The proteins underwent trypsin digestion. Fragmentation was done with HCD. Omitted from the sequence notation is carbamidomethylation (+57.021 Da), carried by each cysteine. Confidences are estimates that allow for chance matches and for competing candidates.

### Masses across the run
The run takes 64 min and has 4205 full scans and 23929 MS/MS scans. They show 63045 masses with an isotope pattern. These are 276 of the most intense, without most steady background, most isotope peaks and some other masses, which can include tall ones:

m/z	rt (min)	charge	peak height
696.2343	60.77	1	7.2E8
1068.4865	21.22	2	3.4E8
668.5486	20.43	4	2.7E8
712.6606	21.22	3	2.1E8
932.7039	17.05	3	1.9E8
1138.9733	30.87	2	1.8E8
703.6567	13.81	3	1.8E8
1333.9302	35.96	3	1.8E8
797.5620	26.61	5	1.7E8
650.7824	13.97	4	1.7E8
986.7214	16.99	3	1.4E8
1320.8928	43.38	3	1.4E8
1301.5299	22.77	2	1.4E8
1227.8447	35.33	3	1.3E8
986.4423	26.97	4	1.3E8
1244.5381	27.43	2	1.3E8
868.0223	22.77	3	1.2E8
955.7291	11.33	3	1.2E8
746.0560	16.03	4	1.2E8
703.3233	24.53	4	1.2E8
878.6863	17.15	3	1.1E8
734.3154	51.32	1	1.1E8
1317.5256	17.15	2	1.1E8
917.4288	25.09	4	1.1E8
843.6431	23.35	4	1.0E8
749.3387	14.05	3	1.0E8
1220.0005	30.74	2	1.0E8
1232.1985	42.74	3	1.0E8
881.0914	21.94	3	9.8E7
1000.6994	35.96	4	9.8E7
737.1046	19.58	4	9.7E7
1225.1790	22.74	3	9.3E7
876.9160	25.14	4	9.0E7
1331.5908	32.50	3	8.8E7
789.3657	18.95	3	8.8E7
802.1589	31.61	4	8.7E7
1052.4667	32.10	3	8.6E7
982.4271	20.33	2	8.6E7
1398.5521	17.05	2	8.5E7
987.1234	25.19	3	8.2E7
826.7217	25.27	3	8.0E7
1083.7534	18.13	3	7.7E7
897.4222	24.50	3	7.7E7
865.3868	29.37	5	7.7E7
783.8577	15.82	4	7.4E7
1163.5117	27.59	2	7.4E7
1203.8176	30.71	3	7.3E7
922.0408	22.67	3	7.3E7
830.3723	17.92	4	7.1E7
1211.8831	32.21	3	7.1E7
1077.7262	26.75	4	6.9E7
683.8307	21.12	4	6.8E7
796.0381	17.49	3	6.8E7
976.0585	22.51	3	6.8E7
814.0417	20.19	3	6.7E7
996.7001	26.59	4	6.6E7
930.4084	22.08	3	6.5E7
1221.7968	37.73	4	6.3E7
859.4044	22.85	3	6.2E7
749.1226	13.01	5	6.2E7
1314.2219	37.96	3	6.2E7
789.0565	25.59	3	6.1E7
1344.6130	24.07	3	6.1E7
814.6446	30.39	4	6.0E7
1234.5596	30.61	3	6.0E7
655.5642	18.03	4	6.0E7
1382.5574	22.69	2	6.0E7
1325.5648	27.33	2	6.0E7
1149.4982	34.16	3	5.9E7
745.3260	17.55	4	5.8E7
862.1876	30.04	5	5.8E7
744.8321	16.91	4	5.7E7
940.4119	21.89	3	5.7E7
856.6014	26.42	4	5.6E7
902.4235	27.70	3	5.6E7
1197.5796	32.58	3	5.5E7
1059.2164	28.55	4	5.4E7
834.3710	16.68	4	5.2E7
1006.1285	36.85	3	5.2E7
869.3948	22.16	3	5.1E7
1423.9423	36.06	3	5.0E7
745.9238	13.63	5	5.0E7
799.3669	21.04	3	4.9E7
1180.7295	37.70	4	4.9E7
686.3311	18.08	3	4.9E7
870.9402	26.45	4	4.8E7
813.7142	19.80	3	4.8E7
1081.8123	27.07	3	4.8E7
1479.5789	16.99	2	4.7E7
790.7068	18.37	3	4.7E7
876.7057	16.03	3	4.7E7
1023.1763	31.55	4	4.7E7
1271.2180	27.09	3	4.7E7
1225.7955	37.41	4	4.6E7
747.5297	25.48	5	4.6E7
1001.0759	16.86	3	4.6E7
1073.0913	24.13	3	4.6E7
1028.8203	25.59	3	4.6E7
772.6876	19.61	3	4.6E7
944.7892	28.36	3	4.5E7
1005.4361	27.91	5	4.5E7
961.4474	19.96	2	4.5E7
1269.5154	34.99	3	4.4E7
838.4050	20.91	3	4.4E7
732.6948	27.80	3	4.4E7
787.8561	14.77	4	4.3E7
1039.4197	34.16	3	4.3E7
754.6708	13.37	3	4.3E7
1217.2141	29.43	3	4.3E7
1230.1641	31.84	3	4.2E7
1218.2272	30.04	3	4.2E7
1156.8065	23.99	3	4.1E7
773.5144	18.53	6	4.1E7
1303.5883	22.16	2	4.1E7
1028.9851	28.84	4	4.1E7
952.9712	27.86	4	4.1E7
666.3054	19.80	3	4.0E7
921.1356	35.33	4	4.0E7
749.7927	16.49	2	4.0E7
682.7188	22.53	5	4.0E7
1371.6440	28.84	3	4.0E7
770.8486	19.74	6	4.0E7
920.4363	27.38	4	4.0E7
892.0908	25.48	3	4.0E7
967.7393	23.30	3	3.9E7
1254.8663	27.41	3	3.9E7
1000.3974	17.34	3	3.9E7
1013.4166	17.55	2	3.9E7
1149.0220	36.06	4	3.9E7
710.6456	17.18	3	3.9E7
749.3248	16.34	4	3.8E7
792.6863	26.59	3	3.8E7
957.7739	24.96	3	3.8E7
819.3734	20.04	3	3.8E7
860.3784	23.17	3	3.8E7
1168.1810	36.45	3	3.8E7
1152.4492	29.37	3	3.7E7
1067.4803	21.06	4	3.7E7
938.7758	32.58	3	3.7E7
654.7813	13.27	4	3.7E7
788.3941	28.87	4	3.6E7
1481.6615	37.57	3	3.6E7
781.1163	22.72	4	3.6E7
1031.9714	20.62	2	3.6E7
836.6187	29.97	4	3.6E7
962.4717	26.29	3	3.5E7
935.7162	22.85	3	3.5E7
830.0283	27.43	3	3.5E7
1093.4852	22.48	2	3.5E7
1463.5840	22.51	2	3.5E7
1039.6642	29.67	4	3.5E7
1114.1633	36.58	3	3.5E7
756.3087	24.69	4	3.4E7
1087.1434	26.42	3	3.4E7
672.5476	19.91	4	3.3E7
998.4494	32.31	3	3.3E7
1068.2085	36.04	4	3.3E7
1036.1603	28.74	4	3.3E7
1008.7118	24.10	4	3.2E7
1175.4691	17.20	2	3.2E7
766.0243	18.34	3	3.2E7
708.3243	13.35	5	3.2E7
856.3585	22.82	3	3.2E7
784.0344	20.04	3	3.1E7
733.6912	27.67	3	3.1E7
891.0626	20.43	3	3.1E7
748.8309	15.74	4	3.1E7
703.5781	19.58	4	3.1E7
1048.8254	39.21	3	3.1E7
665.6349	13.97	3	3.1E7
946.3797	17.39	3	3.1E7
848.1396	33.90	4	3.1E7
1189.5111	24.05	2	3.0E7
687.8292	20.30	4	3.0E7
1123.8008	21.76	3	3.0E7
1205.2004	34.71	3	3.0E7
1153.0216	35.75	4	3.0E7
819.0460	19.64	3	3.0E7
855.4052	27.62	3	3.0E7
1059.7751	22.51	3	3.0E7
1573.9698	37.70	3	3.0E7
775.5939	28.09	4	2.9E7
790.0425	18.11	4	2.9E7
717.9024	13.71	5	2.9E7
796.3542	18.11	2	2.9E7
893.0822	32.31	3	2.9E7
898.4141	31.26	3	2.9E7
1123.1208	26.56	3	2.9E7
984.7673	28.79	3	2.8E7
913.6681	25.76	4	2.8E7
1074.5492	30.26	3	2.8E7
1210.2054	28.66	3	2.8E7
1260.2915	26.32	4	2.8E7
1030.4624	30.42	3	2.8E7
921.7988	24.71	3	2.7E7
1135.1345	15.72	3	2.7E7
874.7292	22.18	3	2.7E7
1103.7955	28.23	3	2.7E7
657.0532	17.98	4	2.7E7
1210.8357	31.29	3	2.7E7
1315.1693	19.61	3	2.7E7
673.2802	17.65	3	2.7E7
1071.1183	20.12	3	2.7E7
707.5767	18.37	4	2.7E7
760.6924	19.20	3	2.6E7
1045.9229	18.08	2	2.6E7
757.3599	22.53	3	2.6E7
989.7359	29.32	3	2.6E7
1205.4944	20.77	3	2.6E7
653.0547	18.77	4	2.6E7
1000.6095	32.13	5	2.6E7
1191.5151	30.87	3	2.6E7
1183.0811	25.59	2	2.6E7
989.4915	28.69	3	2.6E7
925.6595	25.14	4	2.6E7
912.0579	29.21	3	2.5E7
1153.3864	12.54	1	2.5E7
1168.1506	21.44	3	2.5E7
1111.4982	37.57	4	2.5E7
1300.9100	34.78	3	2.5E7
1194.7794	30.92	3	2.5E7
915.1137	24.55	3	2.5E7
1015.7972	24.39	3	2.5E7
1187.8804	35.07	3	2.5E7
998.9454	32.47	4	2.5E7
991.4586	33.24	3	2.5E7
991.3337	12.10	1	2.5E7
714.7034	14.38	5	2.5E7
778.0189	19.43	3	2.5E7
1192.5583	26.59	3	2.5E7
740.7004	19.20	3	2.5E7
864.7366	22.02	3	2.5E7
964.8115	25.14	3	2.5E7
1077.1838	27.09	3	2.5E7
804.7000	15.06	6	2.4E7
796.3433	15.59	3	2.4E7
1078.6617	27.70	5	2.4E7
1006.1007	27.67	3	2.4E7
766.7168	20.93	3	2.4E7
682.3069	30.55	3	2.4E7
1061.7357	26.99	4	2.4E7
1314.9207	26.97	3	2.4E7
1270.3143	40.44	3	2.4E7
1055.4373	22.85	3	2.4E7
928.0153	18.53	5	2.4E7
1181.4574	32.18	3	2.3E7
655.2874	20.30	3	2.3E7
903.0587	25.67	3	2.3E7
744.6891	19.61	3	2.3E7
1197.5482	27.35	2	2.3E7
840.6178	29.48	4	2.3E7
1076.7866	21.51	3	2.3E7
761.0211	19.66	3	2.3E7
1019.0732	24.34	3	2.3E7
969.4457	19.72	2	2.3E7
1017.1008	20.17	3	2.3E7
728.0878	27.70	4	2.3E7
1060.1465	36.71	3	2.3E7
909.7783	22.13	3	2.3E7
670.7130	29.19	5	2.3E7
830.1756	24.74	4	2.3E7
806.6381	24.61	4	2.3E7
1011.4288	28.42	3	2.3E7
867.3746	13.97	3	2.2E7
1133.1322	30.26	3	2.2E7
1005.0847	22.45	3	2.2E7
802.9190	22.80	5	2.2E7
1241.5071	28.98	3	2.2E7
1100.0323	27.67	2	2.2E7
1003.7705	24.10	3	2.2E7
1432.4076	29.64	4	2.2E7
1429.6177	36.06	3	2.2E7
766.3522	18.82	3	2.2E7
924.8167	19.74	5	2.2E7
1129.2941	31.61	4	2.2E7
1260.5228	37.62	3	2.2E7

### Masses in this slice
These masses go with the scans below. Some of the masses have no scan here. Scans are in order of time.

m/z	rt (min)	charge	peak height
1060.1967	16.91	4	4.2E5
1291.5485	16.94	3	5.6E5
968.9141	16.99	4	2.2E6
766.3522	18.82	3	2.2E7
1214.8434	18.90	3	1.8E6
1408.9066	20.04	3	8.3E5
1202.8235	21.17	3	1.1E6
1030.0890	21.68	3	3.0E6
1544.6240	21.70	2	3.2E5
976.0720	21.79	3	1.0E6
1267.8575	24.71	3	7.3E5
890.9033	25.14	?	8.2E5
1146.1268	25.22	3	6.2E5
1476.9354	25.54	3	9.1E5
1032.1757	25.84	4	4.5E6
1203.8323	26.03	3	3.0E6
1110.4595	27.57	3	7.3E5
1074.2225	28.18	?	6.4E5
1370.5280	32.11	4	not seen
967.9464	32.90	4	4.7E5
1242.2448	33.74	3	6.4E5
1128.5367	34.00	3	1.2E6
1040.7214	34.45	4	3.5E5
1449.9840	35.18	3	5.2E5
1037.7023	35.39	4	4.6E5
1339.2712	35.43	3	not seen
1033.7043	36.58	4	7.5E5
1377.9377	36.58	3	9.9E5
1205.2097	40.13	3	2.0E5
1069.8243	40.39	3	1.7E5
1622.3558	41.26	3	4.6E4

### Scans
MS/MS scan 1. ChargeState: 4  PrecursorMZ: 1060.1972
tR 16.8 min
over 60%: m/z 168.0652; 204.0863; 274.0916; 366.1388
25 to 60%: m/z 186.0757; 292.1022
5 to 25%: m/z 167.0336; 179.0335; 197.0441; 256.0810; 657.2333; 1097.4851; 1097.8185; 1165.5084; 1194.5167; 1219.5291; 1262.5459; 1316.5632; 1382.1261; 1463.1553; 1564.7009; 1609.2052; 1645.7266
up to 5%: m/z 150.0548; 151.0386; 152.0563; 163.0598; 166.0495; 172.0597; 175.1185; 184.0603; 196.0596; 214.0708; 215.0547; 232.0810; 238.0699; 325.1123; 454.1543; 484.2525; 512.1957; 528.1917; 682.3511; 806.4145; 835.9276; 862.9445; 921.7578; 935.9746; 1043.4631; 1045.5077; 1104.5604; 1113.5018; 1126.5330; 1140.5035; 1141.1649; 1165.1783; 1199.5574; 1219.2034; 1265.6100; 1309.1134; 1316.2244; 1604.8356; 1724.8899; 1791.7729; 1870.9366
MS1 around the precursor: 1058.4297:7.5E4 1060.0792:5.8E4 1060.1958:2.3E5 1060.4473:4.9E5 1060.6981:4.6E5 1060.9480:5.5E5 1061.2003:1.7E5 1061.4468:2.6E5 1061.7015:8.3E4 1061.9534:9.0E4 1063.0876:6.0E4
Peak identities:
168.0652,HexNAc-2H2O oxonium
175.1185,y1
186.0757,HexNAc-H2O oxonium
204.0863,HexNAc oxonium
274.0916,NeuAc-H2O oxonium
292.1022,NeuAc oxonium
366.1388,HexHexNAc oxonium
484.2525,y4
512.1957,HexHexNAcFuc oxonium
528.1917,Hex2HexNAc oxonium
657.2333,HexHexNAcNeuAc oxonium
682.3511,y6
862.9445,Y1²⁺
935.9746,Y1+Fuc²⁺
1045.5077,Y3²⁺
1126.5330,Y4²⁺
1265.6100,y12
1724.8899,Y1
1870.9366,Y1+Fuc
Top hit: KKPN[+2715.9626]ATAEPTPPDR (confidence 90%)

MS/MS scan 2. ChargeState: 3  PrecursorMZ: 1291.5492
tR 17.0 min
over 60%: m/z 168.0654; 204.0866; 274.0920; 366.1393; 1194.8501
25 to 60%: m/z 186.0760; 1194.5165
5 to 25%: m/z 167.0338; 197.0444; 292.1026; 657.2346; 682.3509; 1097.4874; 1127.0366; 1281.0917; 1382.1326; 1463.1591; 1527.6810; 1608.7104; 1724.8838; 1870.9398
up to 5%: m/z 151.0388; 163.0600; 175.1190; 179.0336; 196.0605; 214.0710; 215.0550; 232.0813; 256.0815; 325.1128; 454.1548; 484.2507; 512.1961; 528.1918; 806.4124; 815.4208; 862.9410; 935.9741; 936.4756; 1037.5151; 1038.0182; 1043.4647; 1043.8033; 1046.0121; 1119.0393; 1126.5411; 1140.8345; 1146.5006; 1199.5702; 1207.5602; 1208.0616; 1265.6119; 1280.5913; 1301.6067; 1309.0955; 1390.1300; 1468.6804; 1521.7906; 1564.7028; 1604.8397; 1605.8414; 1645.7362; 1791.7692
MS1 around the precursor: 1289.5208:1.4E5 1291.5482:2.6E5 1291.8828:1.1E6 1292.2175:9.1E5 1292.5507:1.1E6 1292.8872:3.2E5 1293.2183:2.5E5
Peak identities:
168.0654,HexNAc-2H2O oxonium
175.1190,y1
186.0760,HexNAc-H2O oxonium
204.0866,HexNAc oxonium
274.0920,NeuAc-H2O oxonium
292.1026,NeuAc oxonium
366.1393,HexHexNAc oxonium
484.2507,y4
512.1961,HexHexNAcFuc oxonium
528.1918,Hex2HexNAc oxonium
657.2346,HexHexNAcNeuAc oxonium
682.3509,y6
862.9410,Y1²⁺
935.9741,Y1+Fuc²⁺
936.4756,Y1+Fuc²⁺+i
1037.5151,Y2+Fuc²⁺
1038.0182,Y2+Fuc²⁺+i
1126.5411,Y4²⁺
1127.0366,Y4²⁺+i
1207.5602,Y5²⁺
1208.0616,Y5²⁺+i
1265.6119,y12
1521.7906,Y0
1724.8838,Y1
1870.9398,Y1+Fuc
Top hit: KKPN[+2350.8304]ATAEPTPPDR (confidence 90%)

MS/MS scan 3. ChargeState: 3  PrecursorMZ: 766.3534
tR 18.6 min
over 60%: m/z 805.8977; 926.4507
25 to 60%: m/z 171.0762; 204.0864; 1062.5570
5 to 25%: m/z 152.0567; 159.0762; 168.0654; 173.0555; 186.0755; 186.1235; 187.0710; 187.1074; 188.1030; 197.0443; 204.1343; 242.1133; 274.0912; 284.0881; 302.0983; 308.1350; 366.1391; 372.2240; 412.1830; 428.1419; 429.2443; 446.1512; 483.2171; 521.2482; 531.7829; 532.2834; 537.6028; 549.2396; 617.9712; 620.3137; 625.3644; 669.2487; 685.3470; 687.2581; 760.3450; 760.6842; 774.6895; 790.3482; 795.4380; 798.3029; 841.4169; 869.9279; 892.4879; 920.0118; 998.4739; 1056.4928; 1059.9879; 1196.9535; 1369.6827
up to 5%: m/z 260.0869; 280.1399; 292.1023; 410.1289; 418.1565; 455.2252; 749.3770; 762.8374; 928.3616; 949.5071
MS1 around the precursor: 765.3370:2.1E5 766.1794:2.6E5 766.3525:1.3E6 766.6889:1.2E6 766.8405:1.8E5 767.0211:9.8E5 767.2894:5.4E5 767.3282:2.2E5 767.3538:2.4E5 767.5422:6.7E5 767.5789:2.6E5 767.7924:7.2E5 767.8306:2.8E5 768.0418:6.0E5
Peak identities:
159.0762,a2
186.1235,y2-H2O
187.0710,b2
187.1074,y2-NH3
204.1343,y2
284.0881,b3-H2O
302.0983,b3
372.2240,y4
428.1419,b5-H3PO4
429.2443,y5
625.3644,y7
760.3450,parent-H2O³⁺
760.6842,parent-H2O³⁺+i
998.4739,y23²⁺
Top hit: GEN[+0.9840]GS[+79.9663]PGAPGAPGHPGPPGPVGPAGK (confidence 75%); or something else (confidence 25%)

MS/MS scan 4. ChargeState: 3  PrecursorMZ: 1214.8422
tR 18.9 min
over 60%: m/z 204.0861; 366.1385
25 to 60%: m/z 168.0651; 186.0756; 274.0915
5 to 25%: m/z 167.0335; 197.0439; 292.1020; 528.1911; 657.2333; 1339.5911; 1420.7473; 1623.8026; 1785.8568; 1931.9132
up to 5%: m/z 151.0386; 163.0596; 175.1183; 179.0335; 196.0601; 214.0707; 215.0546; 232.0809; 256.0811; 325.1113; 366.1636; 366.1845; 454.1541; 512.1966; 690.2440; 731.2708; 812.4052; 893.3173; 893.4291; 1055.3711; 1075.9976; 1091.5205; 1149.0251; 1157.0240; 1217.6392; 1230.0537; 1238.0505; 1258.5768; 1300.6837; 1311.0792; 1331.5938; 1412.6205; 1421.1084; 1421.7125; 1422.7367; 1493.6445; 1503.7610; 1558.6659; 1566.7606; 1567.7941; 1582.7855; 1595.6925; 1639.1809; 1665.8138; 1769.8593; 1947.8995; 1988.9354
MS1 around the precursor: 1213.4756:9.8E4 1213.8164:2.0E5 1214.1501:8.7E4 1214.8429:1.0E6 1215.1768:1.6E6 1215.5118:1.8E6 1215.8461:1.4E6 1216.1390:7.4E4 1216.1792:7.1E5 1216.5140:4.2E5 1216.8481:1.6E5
Peak identities: no ion series assigned
Top hit: no peptide assigned

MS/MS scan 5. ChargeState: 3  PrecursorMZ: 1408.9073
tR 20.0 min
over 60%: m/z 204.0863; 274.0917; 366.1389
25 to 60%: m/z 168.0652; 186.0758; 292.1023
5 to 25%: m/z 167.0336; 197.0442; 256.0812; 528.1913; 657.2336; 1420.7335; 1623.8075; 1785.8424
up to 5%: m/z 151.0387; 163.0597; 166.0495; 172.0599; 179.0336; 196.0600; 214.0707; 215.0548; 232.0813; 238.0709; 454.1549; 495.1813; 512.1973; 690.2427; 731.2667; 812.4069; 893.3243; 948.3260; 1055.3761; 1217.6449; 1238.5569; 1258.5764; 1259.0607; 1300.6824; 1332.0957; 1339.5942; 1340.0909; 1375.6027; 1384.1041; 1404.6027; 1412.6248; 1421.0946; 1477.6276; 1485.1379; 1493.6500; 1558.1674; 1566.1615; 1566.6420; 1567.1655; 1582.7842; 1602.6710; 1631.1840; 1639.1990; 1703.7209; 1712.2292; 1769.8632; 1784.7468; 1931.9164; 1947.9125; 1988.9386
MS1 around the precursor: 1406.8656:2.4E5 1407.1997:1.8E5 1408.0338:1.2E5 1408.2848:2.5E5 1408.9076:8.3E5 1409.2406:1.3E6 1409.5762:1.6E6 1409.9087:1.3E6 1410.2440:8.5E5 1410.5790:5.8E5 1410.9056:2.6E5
Peak identities: no ion series assigned
Top hit: not identified

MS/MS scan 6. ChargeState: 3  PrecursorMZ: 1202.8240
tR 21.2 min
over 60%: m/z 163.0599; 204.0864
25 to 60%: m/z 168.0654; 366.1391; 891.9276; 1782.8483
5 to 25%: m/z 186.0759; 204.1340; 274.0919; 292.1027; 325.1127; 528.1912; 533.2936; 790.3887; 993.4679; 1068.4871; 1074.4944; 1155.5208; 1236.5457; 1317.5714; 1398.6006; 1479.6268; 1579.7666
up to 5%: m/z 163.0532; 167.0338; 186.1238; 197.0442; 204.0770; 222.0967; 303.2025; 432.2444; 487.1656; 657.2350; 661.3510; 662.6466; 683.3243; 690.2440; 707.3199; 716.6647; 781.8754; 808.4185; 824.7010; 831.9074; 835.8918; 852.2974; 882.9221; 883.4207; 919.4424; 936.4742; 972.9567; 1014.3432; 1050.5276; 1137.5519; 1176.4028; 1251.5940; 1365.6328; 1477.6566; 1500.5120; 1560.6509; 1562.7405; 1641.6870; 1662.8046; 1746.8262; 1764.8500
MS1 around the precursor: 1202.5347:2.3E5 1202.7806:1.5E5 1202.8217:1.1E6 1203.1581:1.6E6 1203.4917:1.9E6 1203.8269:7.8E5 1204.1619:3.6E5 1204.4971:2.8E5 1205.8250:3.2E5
Peak identities:
168.0654,HexNAc-2H2O oxonium
186.0759,HexNAc-H2O oxonium
186.1238,y2-H2O
204.0864,HexNAc oxonium
204.1340,y2
303.2025,y3
366.1391,HexHexNAc oxonium
432.2444,y4
528.1912,Hex2HexNAc oxonium
533.2936,y5
661.3510,y6
662.6466,Y2³⁺
683.3243,y12²⁺
716.6647,Y3³⁺
790.3887,Y0²⁺
808.4185,y7
824.7010,Y5³⁺
891.9276,Y1²⁺
936.4742,y8
993.4679,Y2²⁺
1050.5276,y9
1074.4944,Y3²⁺
1137.5519,y10
1155.5208,Y4²⁺
1236.5457,Y5²⁺
1251.5940,y11
1365.6328,y12
1579.7666,Y0
1782.8483,Y1
Top hit: LTNNSNQFQTEVGK, glycosylated (about 2027 Da of glycan, composition uncertain) (confidence 90%)

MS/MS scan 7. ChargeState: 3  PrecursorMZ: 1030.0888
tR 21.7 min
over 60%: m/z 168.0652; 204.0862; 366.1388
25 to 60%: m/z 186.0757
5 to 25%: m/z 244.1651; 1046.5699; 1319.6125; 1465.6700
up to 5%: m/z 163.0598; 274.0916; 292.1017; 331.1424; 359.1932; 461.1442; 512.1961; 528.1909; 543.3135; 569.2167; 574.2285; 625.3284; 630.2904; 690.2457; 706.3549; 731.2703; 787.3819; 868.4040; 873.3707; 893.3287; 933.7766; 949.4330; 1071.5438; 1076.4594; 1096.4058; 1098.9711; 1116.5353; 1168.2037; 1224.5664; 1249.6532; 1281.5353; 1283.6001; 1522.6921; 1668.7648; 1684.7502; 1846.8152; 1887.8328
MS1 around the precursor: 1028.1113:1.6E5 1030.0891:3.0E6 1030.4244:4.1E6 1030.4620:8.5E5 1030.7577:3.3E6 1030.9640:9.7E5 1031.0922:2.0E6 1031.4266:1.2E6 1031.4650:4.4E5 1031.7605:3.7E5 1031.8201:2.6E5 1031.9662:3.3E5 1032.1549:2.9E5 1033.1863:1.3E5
Peak identities:
168.0652,HexNAc-2H2O oxonium
186.0757,HexNAc-H2O oxonium
204.0862,HexNAc oxonium
244.1651,y2
331.1424,internal CGI
359.1932,y3
366.1388,HexHexNAc oxonium
461.1442,b4
512.1961,HexHexNAcFuc oxonium
528.1909,Hex2HexNAc oxonium
543.3135,y5
574.2285,b5
873.3707,b8
1116.5353,Y0
1319.6125,Y1
1465.6700,Y1+Fuc
1522.6921,Y2
1668.7648,Y2+Fuc
1684.7502,Y3
Top hit: NECGILADPK, glycosylated (about 1972 Da of glycan, composition uncertain) (confidence 90%)

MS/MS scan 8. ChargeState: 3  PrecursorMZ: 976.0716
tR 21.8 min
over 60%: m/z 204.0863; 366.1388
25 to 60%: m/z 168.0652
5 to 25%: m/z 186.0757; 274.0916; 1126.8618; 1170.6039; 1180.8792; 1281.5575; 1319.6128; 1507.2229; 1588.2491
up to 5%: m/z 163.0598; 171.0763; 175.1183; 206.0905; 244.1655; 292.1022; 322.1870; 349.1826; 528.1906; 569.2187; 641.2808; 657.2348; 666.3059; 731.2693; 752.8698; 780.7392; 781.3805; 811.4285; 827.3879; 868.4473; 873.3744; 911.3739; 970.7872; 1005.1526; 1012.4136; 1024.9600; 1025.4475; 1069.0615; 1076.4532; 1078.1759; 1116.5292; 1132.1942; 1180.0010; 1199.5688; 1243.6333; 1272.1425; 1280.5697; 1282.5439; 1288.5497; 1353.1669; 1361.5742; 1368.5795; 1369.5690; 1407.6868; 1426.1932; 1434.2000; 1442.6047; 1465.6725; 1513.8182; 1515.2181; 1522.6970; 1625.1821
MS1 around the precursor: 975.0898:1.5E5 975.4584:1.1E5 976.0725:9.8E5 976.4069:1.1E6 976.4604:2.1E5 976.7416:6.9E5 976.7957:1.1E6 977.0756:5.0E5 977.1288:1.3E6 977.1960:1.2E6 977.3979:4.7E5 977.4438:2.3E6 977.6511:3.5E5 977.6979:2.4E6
Peak identities: no ion series assigned
Top hit: no reliable match

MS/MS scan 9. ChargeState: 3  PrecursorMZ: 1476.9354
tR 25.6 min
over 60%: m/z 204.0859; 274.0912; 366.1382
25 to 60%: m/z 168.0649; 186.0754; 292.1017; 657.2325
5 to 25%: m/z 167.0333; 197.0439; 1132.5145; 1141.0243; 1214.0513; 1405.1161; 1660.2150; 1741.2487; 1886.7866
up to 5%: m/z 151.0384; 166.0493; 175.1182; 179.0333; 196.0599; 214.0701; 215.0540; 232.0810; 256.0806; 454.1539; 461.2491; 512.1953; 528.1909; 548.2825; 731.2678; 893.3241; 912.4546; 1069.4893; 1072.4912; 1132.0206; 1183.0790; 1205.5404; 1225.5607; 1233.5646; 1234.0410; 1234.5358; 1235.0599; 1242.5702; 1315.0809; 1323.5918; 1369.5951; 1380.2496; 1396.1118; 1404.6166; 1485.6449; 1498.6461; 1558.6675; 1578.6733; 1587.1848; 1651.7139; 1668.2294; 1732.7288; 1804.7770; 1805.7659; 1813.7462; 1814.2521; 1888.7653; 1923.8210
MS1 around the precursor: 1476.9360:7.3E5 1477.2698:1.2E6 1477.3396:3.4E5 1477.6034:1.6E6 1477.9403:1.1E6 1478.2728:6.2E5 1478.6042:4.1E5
Peak identities: no ion series assigned
Top hit: unknown

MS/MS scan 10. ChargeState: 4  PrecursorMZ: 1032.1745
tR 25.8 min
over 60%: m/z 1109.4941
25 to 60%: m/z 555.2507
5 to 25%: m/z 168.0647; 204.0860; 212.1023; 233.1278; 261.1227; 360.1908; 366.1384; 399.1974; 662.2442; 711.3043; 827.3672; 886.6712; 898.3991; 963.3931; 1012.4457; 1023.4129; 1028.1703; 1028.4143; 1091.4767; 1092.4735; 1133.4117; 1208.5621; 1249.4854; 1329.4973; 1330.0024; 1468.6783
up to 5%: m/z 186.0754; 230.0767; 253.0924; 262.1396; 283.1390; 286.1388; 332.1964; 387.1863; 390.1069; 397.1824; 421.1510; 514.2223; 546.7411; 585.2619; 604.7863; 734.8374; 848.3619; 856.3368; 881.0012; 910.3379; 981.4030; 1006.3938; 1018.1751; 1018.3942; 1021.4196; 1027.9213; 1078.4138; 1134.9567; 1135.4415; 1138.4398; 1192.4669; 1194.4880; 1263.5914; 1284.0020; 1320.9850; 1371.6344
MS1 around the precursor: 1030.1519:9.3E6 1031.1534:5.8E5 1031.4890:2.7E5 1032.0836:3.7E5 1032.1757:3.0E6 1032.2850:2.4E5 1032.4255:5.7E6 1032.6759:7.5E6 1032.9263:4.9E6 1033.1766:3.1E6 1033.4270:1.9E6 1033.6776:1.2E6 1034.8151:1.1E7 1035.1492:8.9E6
Peak identities:
212.1023,internal PN
230.0767,internal DN
233.1278,internal PY-CO
253.0924,internal DH
261.1227,internal PY
262.1396,y2
283.1390,internal PNA
286.1388,b3
360.1908,internal PYV
387.1863,b4
390.1069,internal CDN
397.1824,internal PNAN
399.1974,y3
421.1510,internal CPY
514.2223,y4
546.7411,y10-NH3²⁺
555.2507,y10²⁺
585.2619,y5
604.7863,y11²⁺
662.2442,b6
734.8374,y13²⁺
827.3672,y7
898.3991,y8
1012.4457,y9
1018.3942,b9
1027.9213,parent-NH3⁴⁺
1028.1703,parent-NH3⁴⁺+i
1028.4143,parent-NH3⁴⁺+2i
1078.4138,b19²⁺
1091.4767,y10-H2O
1092.4735,y10-NH3
1109.4941,y10
1133.4117,b10
1134.9567,b20²⁺
1192.4669,b21²⁺
1208.5621,y11
1249.4854,b22²⁺
1320.9850,b23-NH3²⁺
1329.4973,b23²⁺
1330.0024,b23²⁺+i
1371.6344,y12
1468.6783,y13
Top hit: IGDTCDNNQDIDEDGHQNNLDNCPYVPNANQADHDK (confidence 99%)

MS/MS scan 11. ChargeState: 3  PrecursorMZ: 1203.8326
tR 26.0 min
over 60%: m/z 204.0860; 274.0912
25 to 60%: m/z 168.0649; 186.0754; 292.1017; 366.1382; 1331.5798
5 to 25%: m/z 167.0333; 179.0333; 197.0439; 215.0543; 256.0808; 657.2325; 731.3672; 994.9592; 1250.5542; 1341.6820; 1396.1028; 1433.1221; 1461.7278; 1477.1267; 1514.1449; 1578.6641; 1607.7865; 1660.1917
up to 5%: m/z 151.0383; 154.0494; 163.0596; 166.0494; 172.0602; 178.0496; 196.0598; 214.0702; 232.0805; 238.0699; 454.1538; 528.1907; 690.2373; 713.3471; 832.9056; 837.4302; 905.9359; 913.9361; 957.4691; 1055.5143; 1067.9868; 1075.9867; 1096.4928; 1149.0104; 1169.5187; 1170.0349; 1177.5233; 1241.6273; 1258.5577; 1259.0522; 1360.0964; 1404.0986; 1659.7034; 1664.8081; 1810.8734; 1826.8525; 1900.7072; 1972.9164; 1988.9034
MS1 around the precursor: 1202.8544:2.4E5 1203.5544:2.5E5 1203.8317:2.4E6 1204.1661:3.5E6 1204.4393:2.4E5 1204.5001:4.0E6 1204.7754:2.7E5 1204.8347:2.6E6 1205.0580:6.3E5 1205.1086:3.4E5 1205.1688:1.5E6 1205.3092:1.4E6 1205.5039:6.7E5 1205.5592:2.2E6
Peak identities: no ion series assigned
Top hit: unidentified

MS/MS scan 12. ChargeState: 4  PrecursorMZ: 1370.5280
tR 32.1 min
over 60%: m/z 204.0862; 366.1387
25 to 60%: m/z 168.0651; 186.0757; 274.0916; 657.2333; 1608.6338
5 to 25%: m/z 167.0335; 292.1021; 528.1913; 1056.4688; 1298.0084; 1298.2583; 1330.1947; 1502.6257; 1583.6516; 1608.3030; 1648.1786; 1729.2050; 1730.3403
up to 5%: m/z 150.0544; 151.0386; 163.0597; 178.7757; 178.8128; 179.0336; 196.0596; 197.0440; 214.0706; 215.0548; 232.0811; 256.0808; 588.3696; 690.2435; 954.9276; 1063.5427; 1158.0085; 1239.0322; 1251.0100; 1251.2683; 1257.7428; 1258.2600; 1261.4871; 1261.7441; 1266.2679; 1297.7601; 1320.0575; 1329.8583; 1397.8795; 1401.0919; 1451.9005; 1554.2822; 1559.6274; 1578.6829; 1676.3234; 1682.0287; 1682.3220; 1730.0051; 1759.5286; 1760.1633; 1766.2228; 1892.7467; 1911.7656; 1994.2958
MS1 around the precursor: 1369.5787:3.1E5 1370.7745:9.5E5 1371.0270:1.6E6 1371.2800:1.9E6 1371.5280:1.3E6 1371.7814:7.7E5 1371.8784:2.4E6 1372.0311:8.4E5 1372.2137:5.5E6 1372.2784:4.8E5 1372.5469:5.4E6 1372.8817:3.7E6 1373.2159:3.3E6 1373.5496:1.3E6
Peak identities: no ion series assigned
Top hit: no reliable match

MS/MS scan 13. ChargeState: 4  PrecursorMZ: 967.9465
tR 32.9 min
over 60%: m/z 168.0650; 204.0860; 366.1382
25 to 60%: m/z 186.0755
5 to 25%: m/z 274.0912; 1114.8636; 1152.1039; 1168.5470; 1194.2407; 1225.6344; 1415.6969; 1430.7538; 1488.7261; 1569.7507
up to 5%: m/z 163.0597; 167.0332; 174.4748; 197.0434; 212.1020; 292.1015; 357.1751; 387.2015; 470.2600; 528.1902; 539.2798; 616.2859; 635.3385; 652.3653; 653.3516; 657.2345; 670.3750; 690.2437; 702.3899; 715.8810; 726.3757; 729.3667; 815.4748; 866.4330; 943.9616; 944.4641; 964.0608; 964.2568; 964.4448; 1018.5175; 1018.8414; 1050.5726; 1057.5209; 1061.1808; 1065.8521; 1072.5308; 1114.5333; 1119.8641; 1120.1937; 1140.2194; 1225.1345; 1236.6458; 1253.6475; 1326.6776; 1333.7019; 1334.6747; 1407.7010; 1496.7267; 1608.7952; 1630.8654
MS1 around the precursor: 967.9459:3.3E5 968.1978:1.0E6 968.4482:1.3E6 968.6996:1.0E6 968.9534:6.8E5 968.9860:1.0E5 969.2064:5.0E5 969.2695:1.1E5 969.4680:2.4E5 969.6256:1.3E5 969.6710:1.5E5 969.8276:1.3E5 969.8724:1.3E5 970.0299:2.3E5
Peak identities:
168.0650,HexNAc-2H2O oxonium
186.0755,HexNAc-H2O oxonium
204.0860,HexNAc oxonium
357.1751,b3
366.1382,HexHexNAc oxonium
470.2600,b4
528.1902,Hex2HexNAc oxonium
539.2798,b5-H2O
616.2859,y5
652.3653,b6-H2O
653.3516,b6-NH3
670.3750,b6
715.8810,y13²⁺
729.3667,y6
866.4330,y7
1050.5726,Y0²⁺
1152.1039,Y1²⁺
1225.1345,Y1+Fuc²⁺
1225.6344,Y1+Fuc²⁺+i
1236.6458,y11
1253.6475,Y2²⁺
1326.6776,Y2+Fuc²⁺
1333.7019,y12
1334.6747,Y3²⁺
1415.6969,Y4²⁺
1430.7538,y13
1496.7267,Y5²⁺
1630.8654,y15
Top hit: LENISLPPGLSIHIHCTAK plus an N-glycan near 1769 Da; its composition is open (confidence 90%)

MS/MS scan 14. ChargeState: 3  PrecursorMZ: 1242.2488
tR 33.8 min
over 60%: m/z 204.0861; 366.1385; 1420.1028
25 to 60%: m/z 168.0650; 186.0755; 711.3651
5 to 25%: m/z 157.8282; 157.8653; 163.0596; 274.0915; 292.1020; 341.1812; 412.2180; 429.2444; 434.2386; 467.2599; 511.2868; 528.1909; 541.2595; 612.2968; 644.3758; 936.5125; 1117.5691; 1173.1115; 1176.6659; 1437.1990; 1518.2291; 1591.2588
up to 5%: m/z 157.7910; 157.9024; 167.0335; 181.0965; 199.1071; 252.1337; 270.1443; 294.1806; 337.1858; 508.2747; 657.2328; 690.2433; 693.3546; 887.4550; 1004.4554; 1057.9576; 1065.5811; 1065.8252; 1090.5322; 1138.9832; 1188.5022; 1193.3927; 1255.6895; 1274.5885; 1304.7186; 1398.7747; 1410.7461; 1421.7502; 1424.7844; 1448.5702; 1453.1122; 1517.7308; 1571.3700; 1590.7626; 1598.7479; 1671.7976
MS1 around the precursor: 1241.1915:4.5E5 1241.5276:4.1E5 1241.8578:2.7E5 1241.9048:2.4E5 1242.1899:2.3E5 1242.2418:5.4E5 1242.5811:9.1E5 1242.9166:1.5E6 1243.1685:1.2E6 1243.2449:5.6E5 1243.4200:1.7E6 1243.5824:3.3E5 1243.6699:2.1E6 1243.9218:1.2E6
Peak identities: no ion series assigned
Top hit: no peptide assigned

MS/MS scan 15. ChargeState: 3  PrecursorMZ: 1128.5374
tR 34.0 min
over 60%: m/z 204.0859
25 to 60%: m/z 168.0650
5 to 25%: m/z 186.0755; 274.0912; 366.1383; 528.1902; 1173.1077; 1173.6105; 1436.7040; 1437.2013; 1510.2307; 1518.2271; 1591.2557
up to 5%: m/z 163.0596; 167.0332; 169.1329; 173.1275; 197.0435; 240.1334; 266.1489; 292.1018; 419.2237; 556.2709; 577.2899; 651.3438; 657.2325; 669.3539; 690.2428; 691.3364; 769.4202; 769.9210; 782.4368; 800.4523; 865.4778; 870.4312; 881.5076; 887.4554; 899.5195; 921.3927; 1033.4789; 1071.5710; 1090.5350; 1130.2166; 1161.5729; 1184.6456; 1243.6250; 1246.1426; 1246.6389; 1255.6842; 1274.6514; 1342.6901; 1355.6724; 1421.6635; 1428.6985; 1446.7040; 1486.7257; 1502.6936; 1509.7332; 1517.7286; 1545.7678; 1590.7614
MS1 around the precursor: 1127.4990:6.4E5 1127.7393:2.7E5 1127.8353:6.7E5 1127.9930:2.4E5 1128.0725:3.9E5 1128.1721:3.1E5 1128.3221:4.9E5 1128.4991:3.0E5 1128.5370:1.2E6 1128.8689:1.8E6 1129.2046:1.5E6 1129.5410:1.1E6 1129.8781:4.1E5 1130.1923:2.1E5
Peak identities:
168.0650,HexNAc-2H2O oxonium
173.1275,a2
186.0755,HexNAc-H2O oxonium
204.0859,HexNAc oxonium
366.1383,HexHexNAc oxonium
419.2237,y4
528.1902,Hex2HexNAc oxonium
556.2709,b6-H2O
577.2899,y6
669.3539,b7-H2O
691.3364,y7
782.4368,b8-H2O
800.4523,b8
870.4312,y9-NH3
881.5076,b9-H2O
887.4554,y9
899.5195,b9
1071.5710,b11
1173.1077,Y1²⁺
1173.6105,Y1²⁺+i
1184.6456,b12
1243.6250,y13
1246.1426,Y1+Fuc²⁺
1246.6389,Y1+Fuc²⁺+i
1255.6842,b13
1274.6514,Y2²⁺
1342.6901,y14
1355.6724,Y3²⁺
1436.7040,Y4²⁺
1437.2013,Y4²⁺+i
1517.7286,Y5²⁺
1518.2271,Y5²⁺+i
Top hit: SLTQGSLIVGDLAPVNGTSQGK plus an N-glycan near 1241 Da; its composition is open (confidence 90%)

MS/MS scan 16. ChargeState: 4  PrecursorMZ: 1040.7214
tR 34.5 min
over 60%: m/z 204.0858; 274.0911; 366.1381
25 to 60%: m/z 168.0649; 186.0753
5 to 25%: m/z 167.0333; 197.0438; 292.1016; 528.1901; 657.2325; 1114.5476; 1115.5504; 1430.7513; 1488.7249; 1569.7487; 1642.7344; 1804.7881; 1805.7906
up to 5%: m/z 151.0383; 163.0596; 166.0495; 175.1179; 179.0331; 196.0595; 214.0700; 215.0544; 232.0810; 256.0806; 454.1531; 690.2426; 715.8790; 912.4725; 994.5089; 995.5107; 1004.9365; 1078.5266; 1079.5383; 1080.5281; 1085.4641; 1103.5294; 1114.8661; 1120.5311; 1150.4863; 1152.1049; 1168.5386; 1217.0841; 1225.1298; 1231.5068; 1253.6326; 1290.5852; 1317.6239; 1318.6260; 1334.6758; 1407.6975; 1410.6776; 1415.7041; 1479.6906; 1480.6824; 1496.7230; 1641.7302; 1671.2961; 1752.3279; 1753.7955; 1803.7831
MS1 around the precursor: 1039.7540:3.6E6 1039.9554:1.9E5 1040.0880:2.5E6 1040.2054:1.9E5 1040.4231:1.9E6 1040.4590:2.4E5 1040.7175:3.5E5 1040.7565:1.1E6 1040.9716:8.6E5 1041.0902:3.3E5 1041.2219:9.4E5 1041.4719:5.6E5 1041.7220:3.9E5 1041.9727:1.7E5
Peak identities: no ion series assigned
Top hit: unknown

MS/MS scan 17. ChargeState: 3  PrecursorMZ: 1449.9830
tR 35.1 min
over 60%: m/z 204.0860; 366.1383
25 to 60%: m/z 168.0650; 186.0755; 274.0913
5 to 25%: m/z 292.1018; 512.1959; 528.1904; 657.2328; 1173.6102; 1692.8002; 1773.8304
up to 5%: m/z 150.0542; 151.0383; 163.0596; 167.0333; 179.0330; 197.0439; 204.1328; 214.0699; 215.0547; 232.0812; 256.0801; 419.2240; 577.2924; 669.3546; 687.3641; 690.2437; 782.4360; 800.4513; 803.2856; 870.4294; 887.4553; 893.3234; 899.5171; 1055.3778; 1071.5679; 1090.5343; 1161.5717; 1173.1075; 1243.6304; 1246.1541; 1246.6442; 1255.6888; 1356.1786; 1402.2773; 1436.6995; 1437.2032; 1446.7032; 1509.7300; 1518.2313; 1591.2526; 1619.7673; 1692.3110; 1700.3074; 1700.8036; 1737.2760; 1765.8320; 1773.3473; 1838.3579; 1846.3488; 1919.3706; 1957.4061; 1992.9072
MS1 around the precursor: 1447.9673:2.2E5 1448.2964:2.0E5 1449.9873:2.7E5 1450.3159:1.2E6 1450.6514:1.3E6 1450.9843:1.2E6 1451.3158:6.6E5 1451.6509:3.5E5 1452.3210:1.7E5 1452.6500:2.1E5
Peak identities:
168.0650,HexNAc-2H2O oxonium
186.0755,HexNAc-H2O oxonium
204.0860,HexNAc oxonium
204.1328,y2
274.0913,NeuAc-H2O oxonium
292.1018,NeuAc oxonium
366.1383,HexHexNAc oxonium
419.2240,y4
512.1959,HexHexNAcFuc oxonium
528.1904,Hex2HexNAc oxonium
577.2924,y6
657.2328,HexHexNAcNeuAc oxonium
669.3546,b7-H2O
687.3641,b7
782.4360,b8-H2O
800.4513,b8
870.4294,y9-NH3
887.4553,y9
899.5171,b9
1071.5679,b11
1173.1075,Y1²⁺
1173.6102,Y1²⁺+i
1243.6304,y13
1246.1541,Y1+Fuc²⁺
1255.6888,b13
1436.6995,Y4²⁺
1437.2032,Y4²⁺+i
Top hit: SLTQGSLIVGDLAPVNGTSQGK carrying about 2206 Da of N-glycan of unsettled composition (confidence 90%)

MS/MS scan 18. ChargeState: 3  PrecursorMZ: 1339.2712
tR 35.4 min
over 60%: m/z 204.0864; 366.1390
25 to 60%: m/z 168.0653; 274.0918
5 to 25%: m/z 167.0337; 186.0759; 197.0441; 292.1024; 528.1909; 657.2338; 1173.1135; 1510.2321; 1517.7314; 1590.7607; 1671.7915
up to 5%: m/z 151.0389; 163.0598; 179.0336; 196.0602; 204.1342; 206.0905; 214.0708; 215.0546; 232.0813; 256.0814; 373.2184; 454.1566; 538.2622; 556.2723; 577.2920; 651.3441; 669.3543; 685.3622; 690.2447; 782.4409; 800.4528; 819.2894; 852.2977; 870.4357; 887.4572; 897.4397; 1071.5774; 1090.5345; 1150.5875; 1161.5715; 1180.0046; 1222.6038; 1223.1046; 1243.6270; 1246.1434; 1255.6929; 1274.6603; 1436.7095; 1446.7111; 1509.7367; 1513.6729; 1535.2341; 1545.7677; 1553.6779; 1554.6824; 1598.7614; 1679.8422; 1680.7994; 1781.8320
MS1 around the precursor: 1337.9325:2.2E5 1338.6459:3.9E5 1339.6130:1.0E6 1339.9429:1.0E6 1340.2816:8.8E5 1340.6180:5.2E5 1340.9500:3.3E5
Peak identities:
168.0653,HexNAc-2H2O oxonium
186.0759,HexNAc-H2O oxonium
204.0864,HexNAc oxonium
204.1342,y2
366.1390,HexHexNAc oxonium
528.1909,Hex2HexNAc oxonium
556.2723,b6-H2O
577.2920,y6
669.3543,b7-H2O
782.4409,b8-H2O
800.4528,b8
870.4357,y9-NH3
887.4572,y9
1071.5774,b11
1173.1135,Y1²⁺
1243.6270,y13
1246.1434,Y1+Fuc²⁺
1255.6929,b13
1274.6603,Y2²⁺
1436.7095,Y4²⁺
1517.7314,Y5²⁺
Top hit: SLTQGSLIVGDLAPVNGTSQGK with an N-glycan of about 1874 Da, composition not settled (confidence 90%)

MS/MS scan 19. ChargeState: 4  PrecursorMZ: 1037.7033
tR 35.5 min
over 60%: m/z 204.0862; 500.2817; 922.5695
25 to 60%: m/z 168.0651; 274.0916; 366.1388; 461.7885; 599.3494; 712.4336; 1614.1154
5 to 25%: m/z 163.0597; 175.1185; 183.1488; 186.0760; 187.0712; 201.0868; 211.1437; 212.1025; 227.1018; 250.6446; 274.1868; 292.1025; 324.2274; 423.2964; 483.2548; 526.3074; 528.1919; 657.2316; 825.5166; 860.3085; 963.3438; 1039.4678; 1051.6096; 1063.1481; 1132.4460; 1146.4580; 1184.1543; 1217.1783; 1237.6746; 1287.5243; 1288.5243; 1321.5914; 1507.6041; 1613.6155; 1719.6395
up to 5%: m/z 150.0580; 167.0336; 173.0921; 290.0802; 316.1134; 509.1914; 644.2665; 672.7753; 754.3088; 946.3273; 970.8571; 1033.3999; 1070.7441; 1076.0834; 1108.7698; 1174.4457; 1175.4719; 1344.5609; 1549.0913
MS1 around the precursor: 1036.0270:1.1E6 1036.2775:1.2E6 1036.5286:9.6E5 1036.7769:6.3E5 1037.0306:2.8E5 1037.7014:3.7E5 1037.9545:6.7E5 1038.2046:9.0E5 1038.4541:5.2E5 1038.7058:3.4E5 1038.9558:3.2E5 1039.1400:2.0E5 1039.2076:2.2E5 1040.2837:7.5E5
Peak identities:
173.0921,a2
175.1185,y1
183.1488,internal PL-CO
187.0712,internal EG
201.0868,b2
211.1437,internal PL
212.1025,internal NP
227.1018,internal EP
250.6446,y4²⁺
274.1868,y2
290.0802,internal CE
316.1134,internal EGE
324.2274,internal PLI
423.2964,internal PLIV
461.7885,y8²⁺
483.2548,y4-NH3
500.2817,y4
509.1914,internal PCNH
526.3074,y9²⁺
599.3494,y5
712.4336,y6
825.5166,y7
922.5695,y8
946.3273,b9-NH3
963.3438,b9
1051.6096,y9
1174.4457,b11
1237.6746,y11
1287.5243,b12
1288.5243,b12+i
1507.6041,b14
1549.0913,b27²⁺
1613.6155,b28²⁺
1614.1154,b28²⁺+i
Top hit: AEGQSCESNPNLGYPCNHVM[+15.9949]LSCCEGEEPLIVPEVR (confidence 90%)

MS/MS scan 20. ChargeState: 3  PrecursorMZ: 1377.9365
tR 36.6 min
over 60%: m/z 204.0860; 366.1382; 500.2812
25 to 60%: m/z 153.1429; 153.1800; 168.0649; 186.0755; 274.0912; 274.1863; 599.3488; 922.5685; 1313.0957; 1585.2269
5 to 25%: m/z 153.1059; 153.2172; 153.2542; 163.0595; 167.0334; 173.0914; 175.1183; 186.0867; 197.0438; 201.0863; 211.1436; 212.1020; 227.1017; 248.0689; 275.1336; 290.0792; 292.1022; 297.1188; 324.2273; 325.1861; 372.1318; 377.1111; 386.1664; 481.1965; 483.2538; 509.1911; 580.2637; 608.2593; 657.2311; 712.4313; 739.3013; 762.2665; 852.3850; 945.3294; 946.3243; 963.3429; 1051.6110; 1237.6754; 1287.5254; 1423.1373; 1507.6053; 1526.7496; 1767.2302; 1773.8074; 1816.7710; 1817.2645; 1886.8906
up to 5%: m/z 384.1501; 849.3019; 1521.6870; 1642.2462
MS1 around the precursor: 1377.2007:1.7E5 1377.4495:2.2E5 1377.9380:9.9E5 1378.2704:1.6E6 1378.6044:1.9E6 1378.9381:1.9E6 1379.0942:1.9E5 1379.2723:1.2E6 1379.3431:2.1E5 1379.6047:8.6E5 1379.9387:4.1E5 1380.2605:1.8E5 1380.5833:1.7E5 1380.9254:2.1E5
Relative to scan 19, this peptide measures about 16.00 Da lighter. Shared peaks include scan 19's y1, y2, y4, y5, y6, y8, y9 and y11.
Peak identities:
173.0914,a2
175.1183,y1
186.0867,internal GQ
201.0863,b2
211.1436,internal PL
212.1020,internal NP
227.1017,internal EP
248.0689,internal SC
274.1863,y2
290.0792,internal CE
324.2273,internal PLI
325.1861,internal PNL
372.1318,internal PCN
377.1111,internal SCE
386.1664,b4
483.2538,y4-NH3
500.2812,y4
509.1911,internal PCNH
599.3488,y5
608.2593,internal PCNHV
712.4313,y6
739.3013,internal PCNHVM
762.2665,b7
849.3019,b8
922.5685,y8
945.3294,b9-H2O
946.3243,b9-NH3
963.3429,b9
1051.6110,y9
1237.6754,y11
1287.5254,b12
1313.0957,y22²⁺
1423.1373,y24²⁺
1507.6053,b14
1526.7496,y13
1585.2269,y27²⁺
1642.2462,y28²⁺
1767.2302,b31²⁺
1773.8074,y15
1816.7710,b32²⁺
1817.2645,b32²⁺+i
1886.8906,y16
Top hit: AEGQSCESNPNLGYPCNHVMLSCCEGEEPLIVPEVR (confidence 99%)

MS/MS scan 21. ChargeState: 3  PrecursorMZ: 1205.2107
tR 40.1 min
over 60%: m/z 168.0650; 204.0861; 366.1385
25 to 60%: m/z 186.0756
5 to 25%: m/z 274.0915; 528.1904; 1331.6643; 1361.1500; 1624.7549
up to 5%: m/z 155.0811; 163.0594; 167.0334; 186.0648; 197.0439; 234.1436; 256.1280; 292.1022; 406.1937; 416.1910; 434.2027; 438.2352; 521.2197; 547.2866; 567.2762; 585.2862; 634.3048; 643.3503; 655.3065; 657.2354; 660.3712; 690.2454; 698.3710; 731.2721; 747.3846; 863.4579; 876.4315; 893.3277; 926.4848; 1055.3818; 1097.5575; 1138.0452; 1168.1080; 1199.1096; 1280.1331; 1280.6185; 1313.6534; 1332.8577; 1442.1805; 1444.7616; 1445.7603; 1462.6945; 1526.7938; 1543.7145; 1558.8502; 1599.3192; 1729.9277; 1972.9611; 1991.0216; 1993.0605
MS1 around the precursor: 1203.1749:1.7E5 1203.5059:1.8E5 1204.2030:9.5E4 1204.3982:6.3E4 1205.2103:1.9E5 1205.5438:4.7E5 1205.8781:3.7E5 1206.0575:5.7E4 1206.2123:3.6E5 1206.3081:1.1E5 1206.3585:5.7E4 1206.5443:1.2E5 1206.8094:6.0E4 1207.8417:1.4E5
Peak identities:
155.0811,internal PG
168.0650,HexNAc-2H2O oxonium
186.0756,HexNAc-H2O oxonium
204.0861,HexNAc oxonium
234.1436,y2
256.1280,internal PGT
366.1385,HexHexNAc oxonium
406.1937,y4
416.1910,b4-H2O
434.2027,b4
521.2197,y5
528.1904,Hex2HexNAc oxonium
547.2866,b5
585.2862,internal PGTTVE
634.3048,y6
643.3503,b6-NH3
660.3712,b6
747.3846,y7
876.4315,y8
1097.5575,Y1²⁺
1199.1096,Y2²⁺
1280.1331,Y3²⁺
1313.6534,y13-H2O
1331.6643,y13
1361.1500,Y4²⁺
1442.1805,Y5²⁺
1444.7616,y14
1445.7603,y14+i
1729.9277,y17
1991.0216,Y0
Top hit: NFTALIPGTTVEILDGDSK with an N-glycan of about 1623 Da, composition not settled (confidence 90%)

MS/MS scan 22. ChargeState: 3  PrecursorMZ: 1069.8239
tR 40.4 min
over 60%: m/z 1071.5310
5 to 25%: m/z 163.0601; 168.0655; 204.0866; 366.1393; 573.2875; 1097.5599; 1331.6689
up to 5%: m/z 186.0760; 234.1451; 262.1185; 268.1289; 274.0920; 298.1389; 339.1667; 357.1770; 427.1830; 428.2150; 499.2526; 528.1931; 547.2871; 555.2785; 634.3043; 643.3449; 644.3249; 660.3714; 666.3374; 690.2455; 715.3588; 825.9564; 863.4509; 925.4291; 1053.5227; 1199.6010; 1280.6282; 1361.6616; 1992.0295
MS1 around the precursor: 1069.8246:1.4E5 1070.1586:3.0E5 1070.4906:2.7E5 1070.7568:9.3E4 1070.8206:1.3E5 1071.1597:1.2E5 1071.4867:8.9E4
Peak identities: no ion series assigned
Top hit: none found

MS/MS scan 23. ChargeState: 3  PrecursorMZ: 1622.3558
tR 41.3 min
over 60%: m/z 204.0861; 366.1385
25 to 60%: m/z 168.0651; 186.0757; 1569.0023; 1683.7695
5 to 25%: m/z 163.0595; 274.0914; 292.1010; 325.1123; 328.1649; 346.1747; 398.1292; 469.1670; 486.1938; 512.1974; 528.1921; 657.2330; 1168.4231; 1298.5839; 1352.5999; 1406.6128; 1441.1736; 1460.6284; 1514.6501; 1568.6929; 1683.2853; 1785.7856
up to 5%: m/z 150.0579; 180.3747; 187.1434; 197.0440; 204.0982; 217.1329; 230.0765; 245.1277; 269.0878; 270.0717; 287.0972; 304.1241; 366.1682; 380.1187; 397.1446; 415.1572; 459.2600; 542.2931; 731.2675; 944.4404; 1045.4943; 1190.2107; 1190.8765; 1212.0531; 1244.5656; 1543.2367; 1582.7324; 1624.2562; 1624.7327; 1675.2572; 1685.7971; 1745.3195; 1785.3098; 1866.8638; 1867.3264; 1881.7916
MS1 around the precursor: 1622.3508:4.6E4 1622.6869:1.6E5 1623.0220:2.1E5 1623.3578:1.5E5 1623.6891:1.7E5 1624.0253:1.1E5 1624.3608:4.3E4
Peak identities:
168.0651,HexNAc-2H2O oxonium
186.0757,HexNAc-H2O oxonium
204.0861,HexNAc oxonium
217.1329,internal PF-CO
230.0765,b2
245.1277,internal PF
269.0878,b3-H2O
270.0717,b3-NH3
287.0972,b3
328.1649,internal PFT-H2O
346.1747,internal PFT
366.1385,HexHexNAc oxonium
397.1446,b4-H2O
398.1292,b4-NH3
415.1572,b4
459.2600,internal PFTI
469.1670,b5-NH3
486.1938,b5
528.1921,Hex2HexNAc oxonium
944.4404,b9
1045.4943,b10
1190.2107,Y2³⁺
1683.2853,Y1²⁺
Top hit: DNGQAPFTITPVFSDFPVHGMEPMNNATK plus an N-glycan near 1703 Da; its composition is open (confidence 90%)

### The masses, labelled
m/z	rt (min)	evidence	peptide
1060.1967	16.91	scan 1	KKPN[+2715.9626]ATAEPTPPDR
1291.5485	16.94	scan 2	KKPN[+2350.8304]ATAEPTPPDR
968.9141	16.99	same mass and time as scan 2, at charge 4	KKPN[+2350.8304]ATAEPTPPDR
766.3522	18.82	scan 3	GEN[+0.9840]GS[+79.9663]PGAPGAPGHPGPPGPVGPAGK (uncertain)
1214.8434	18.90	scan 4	unknown
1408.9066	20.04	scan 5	unknown
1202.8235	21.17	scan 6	LTNNSNQFQTEVGK carrying about 2027 Da of N-glycan of unsettled composition
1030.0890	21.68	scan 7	NECGILADPK plus an N-glycan near 1972 Da; its composition is open
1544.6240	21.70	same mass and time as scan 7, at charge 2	NECGILADPK plus an N-glycan near 1972 Da; its composition is open
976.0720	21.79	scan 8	unknown
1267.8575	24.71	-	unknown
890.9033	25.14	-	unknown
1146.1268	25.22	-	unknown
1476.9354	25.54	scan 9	unknown
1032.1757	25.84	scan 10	IGDTCDNNQDIDEDGHQNNLDNCPYVPNANQADHDK
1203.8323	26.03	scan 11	unknown
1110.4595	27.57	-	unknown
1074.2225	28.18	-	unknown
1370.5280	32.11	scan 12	unknown
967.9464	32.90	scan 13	LENISLPPGLSIHIHCTAK, glycosylated (about 1769 Da of glycan, composition uncertain)
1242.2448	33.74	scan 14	unknown
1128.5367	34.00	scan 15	SLTQGSLIVGDLAPVNGTSQGK, glycosylated (about 1241 Da of glycan, composition uncertain)
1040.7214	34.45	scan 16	unknown
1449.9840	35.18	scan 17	SLTQGSLIVGDLAPVNGTSQGK plus an N-glycan near 2206 Da; its composition is open
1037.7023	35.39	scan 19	AEGQSCESNPNLGYPCNHVM[+15.9949]LSCCEGEEPLIVPEVR
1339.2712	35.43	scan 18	SLTQGSLIVGDLAPVNGTSQGK carrying about 1874 Da of N-glycan of unsettled composition
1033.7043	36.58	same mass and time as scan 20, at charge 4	AEGQSCESNPNLGYPCNHVMLSCCEGEEPLIVPEVR
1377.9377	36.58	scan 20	AEGQSCESNPNLGYPCNHVMLSCCEGEEPLIVPEVR
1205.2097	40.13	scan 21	NFTALIPGTTVEILDGDSK, glycosylated (about 1623 Da of glycan, composition uncertain)
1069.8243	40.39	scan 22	unknown
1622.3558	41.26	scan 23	DNGQAPFTITPVFSDFPVHGMEPMNNATK plus an N-glycan near 1703 Da; its composition is open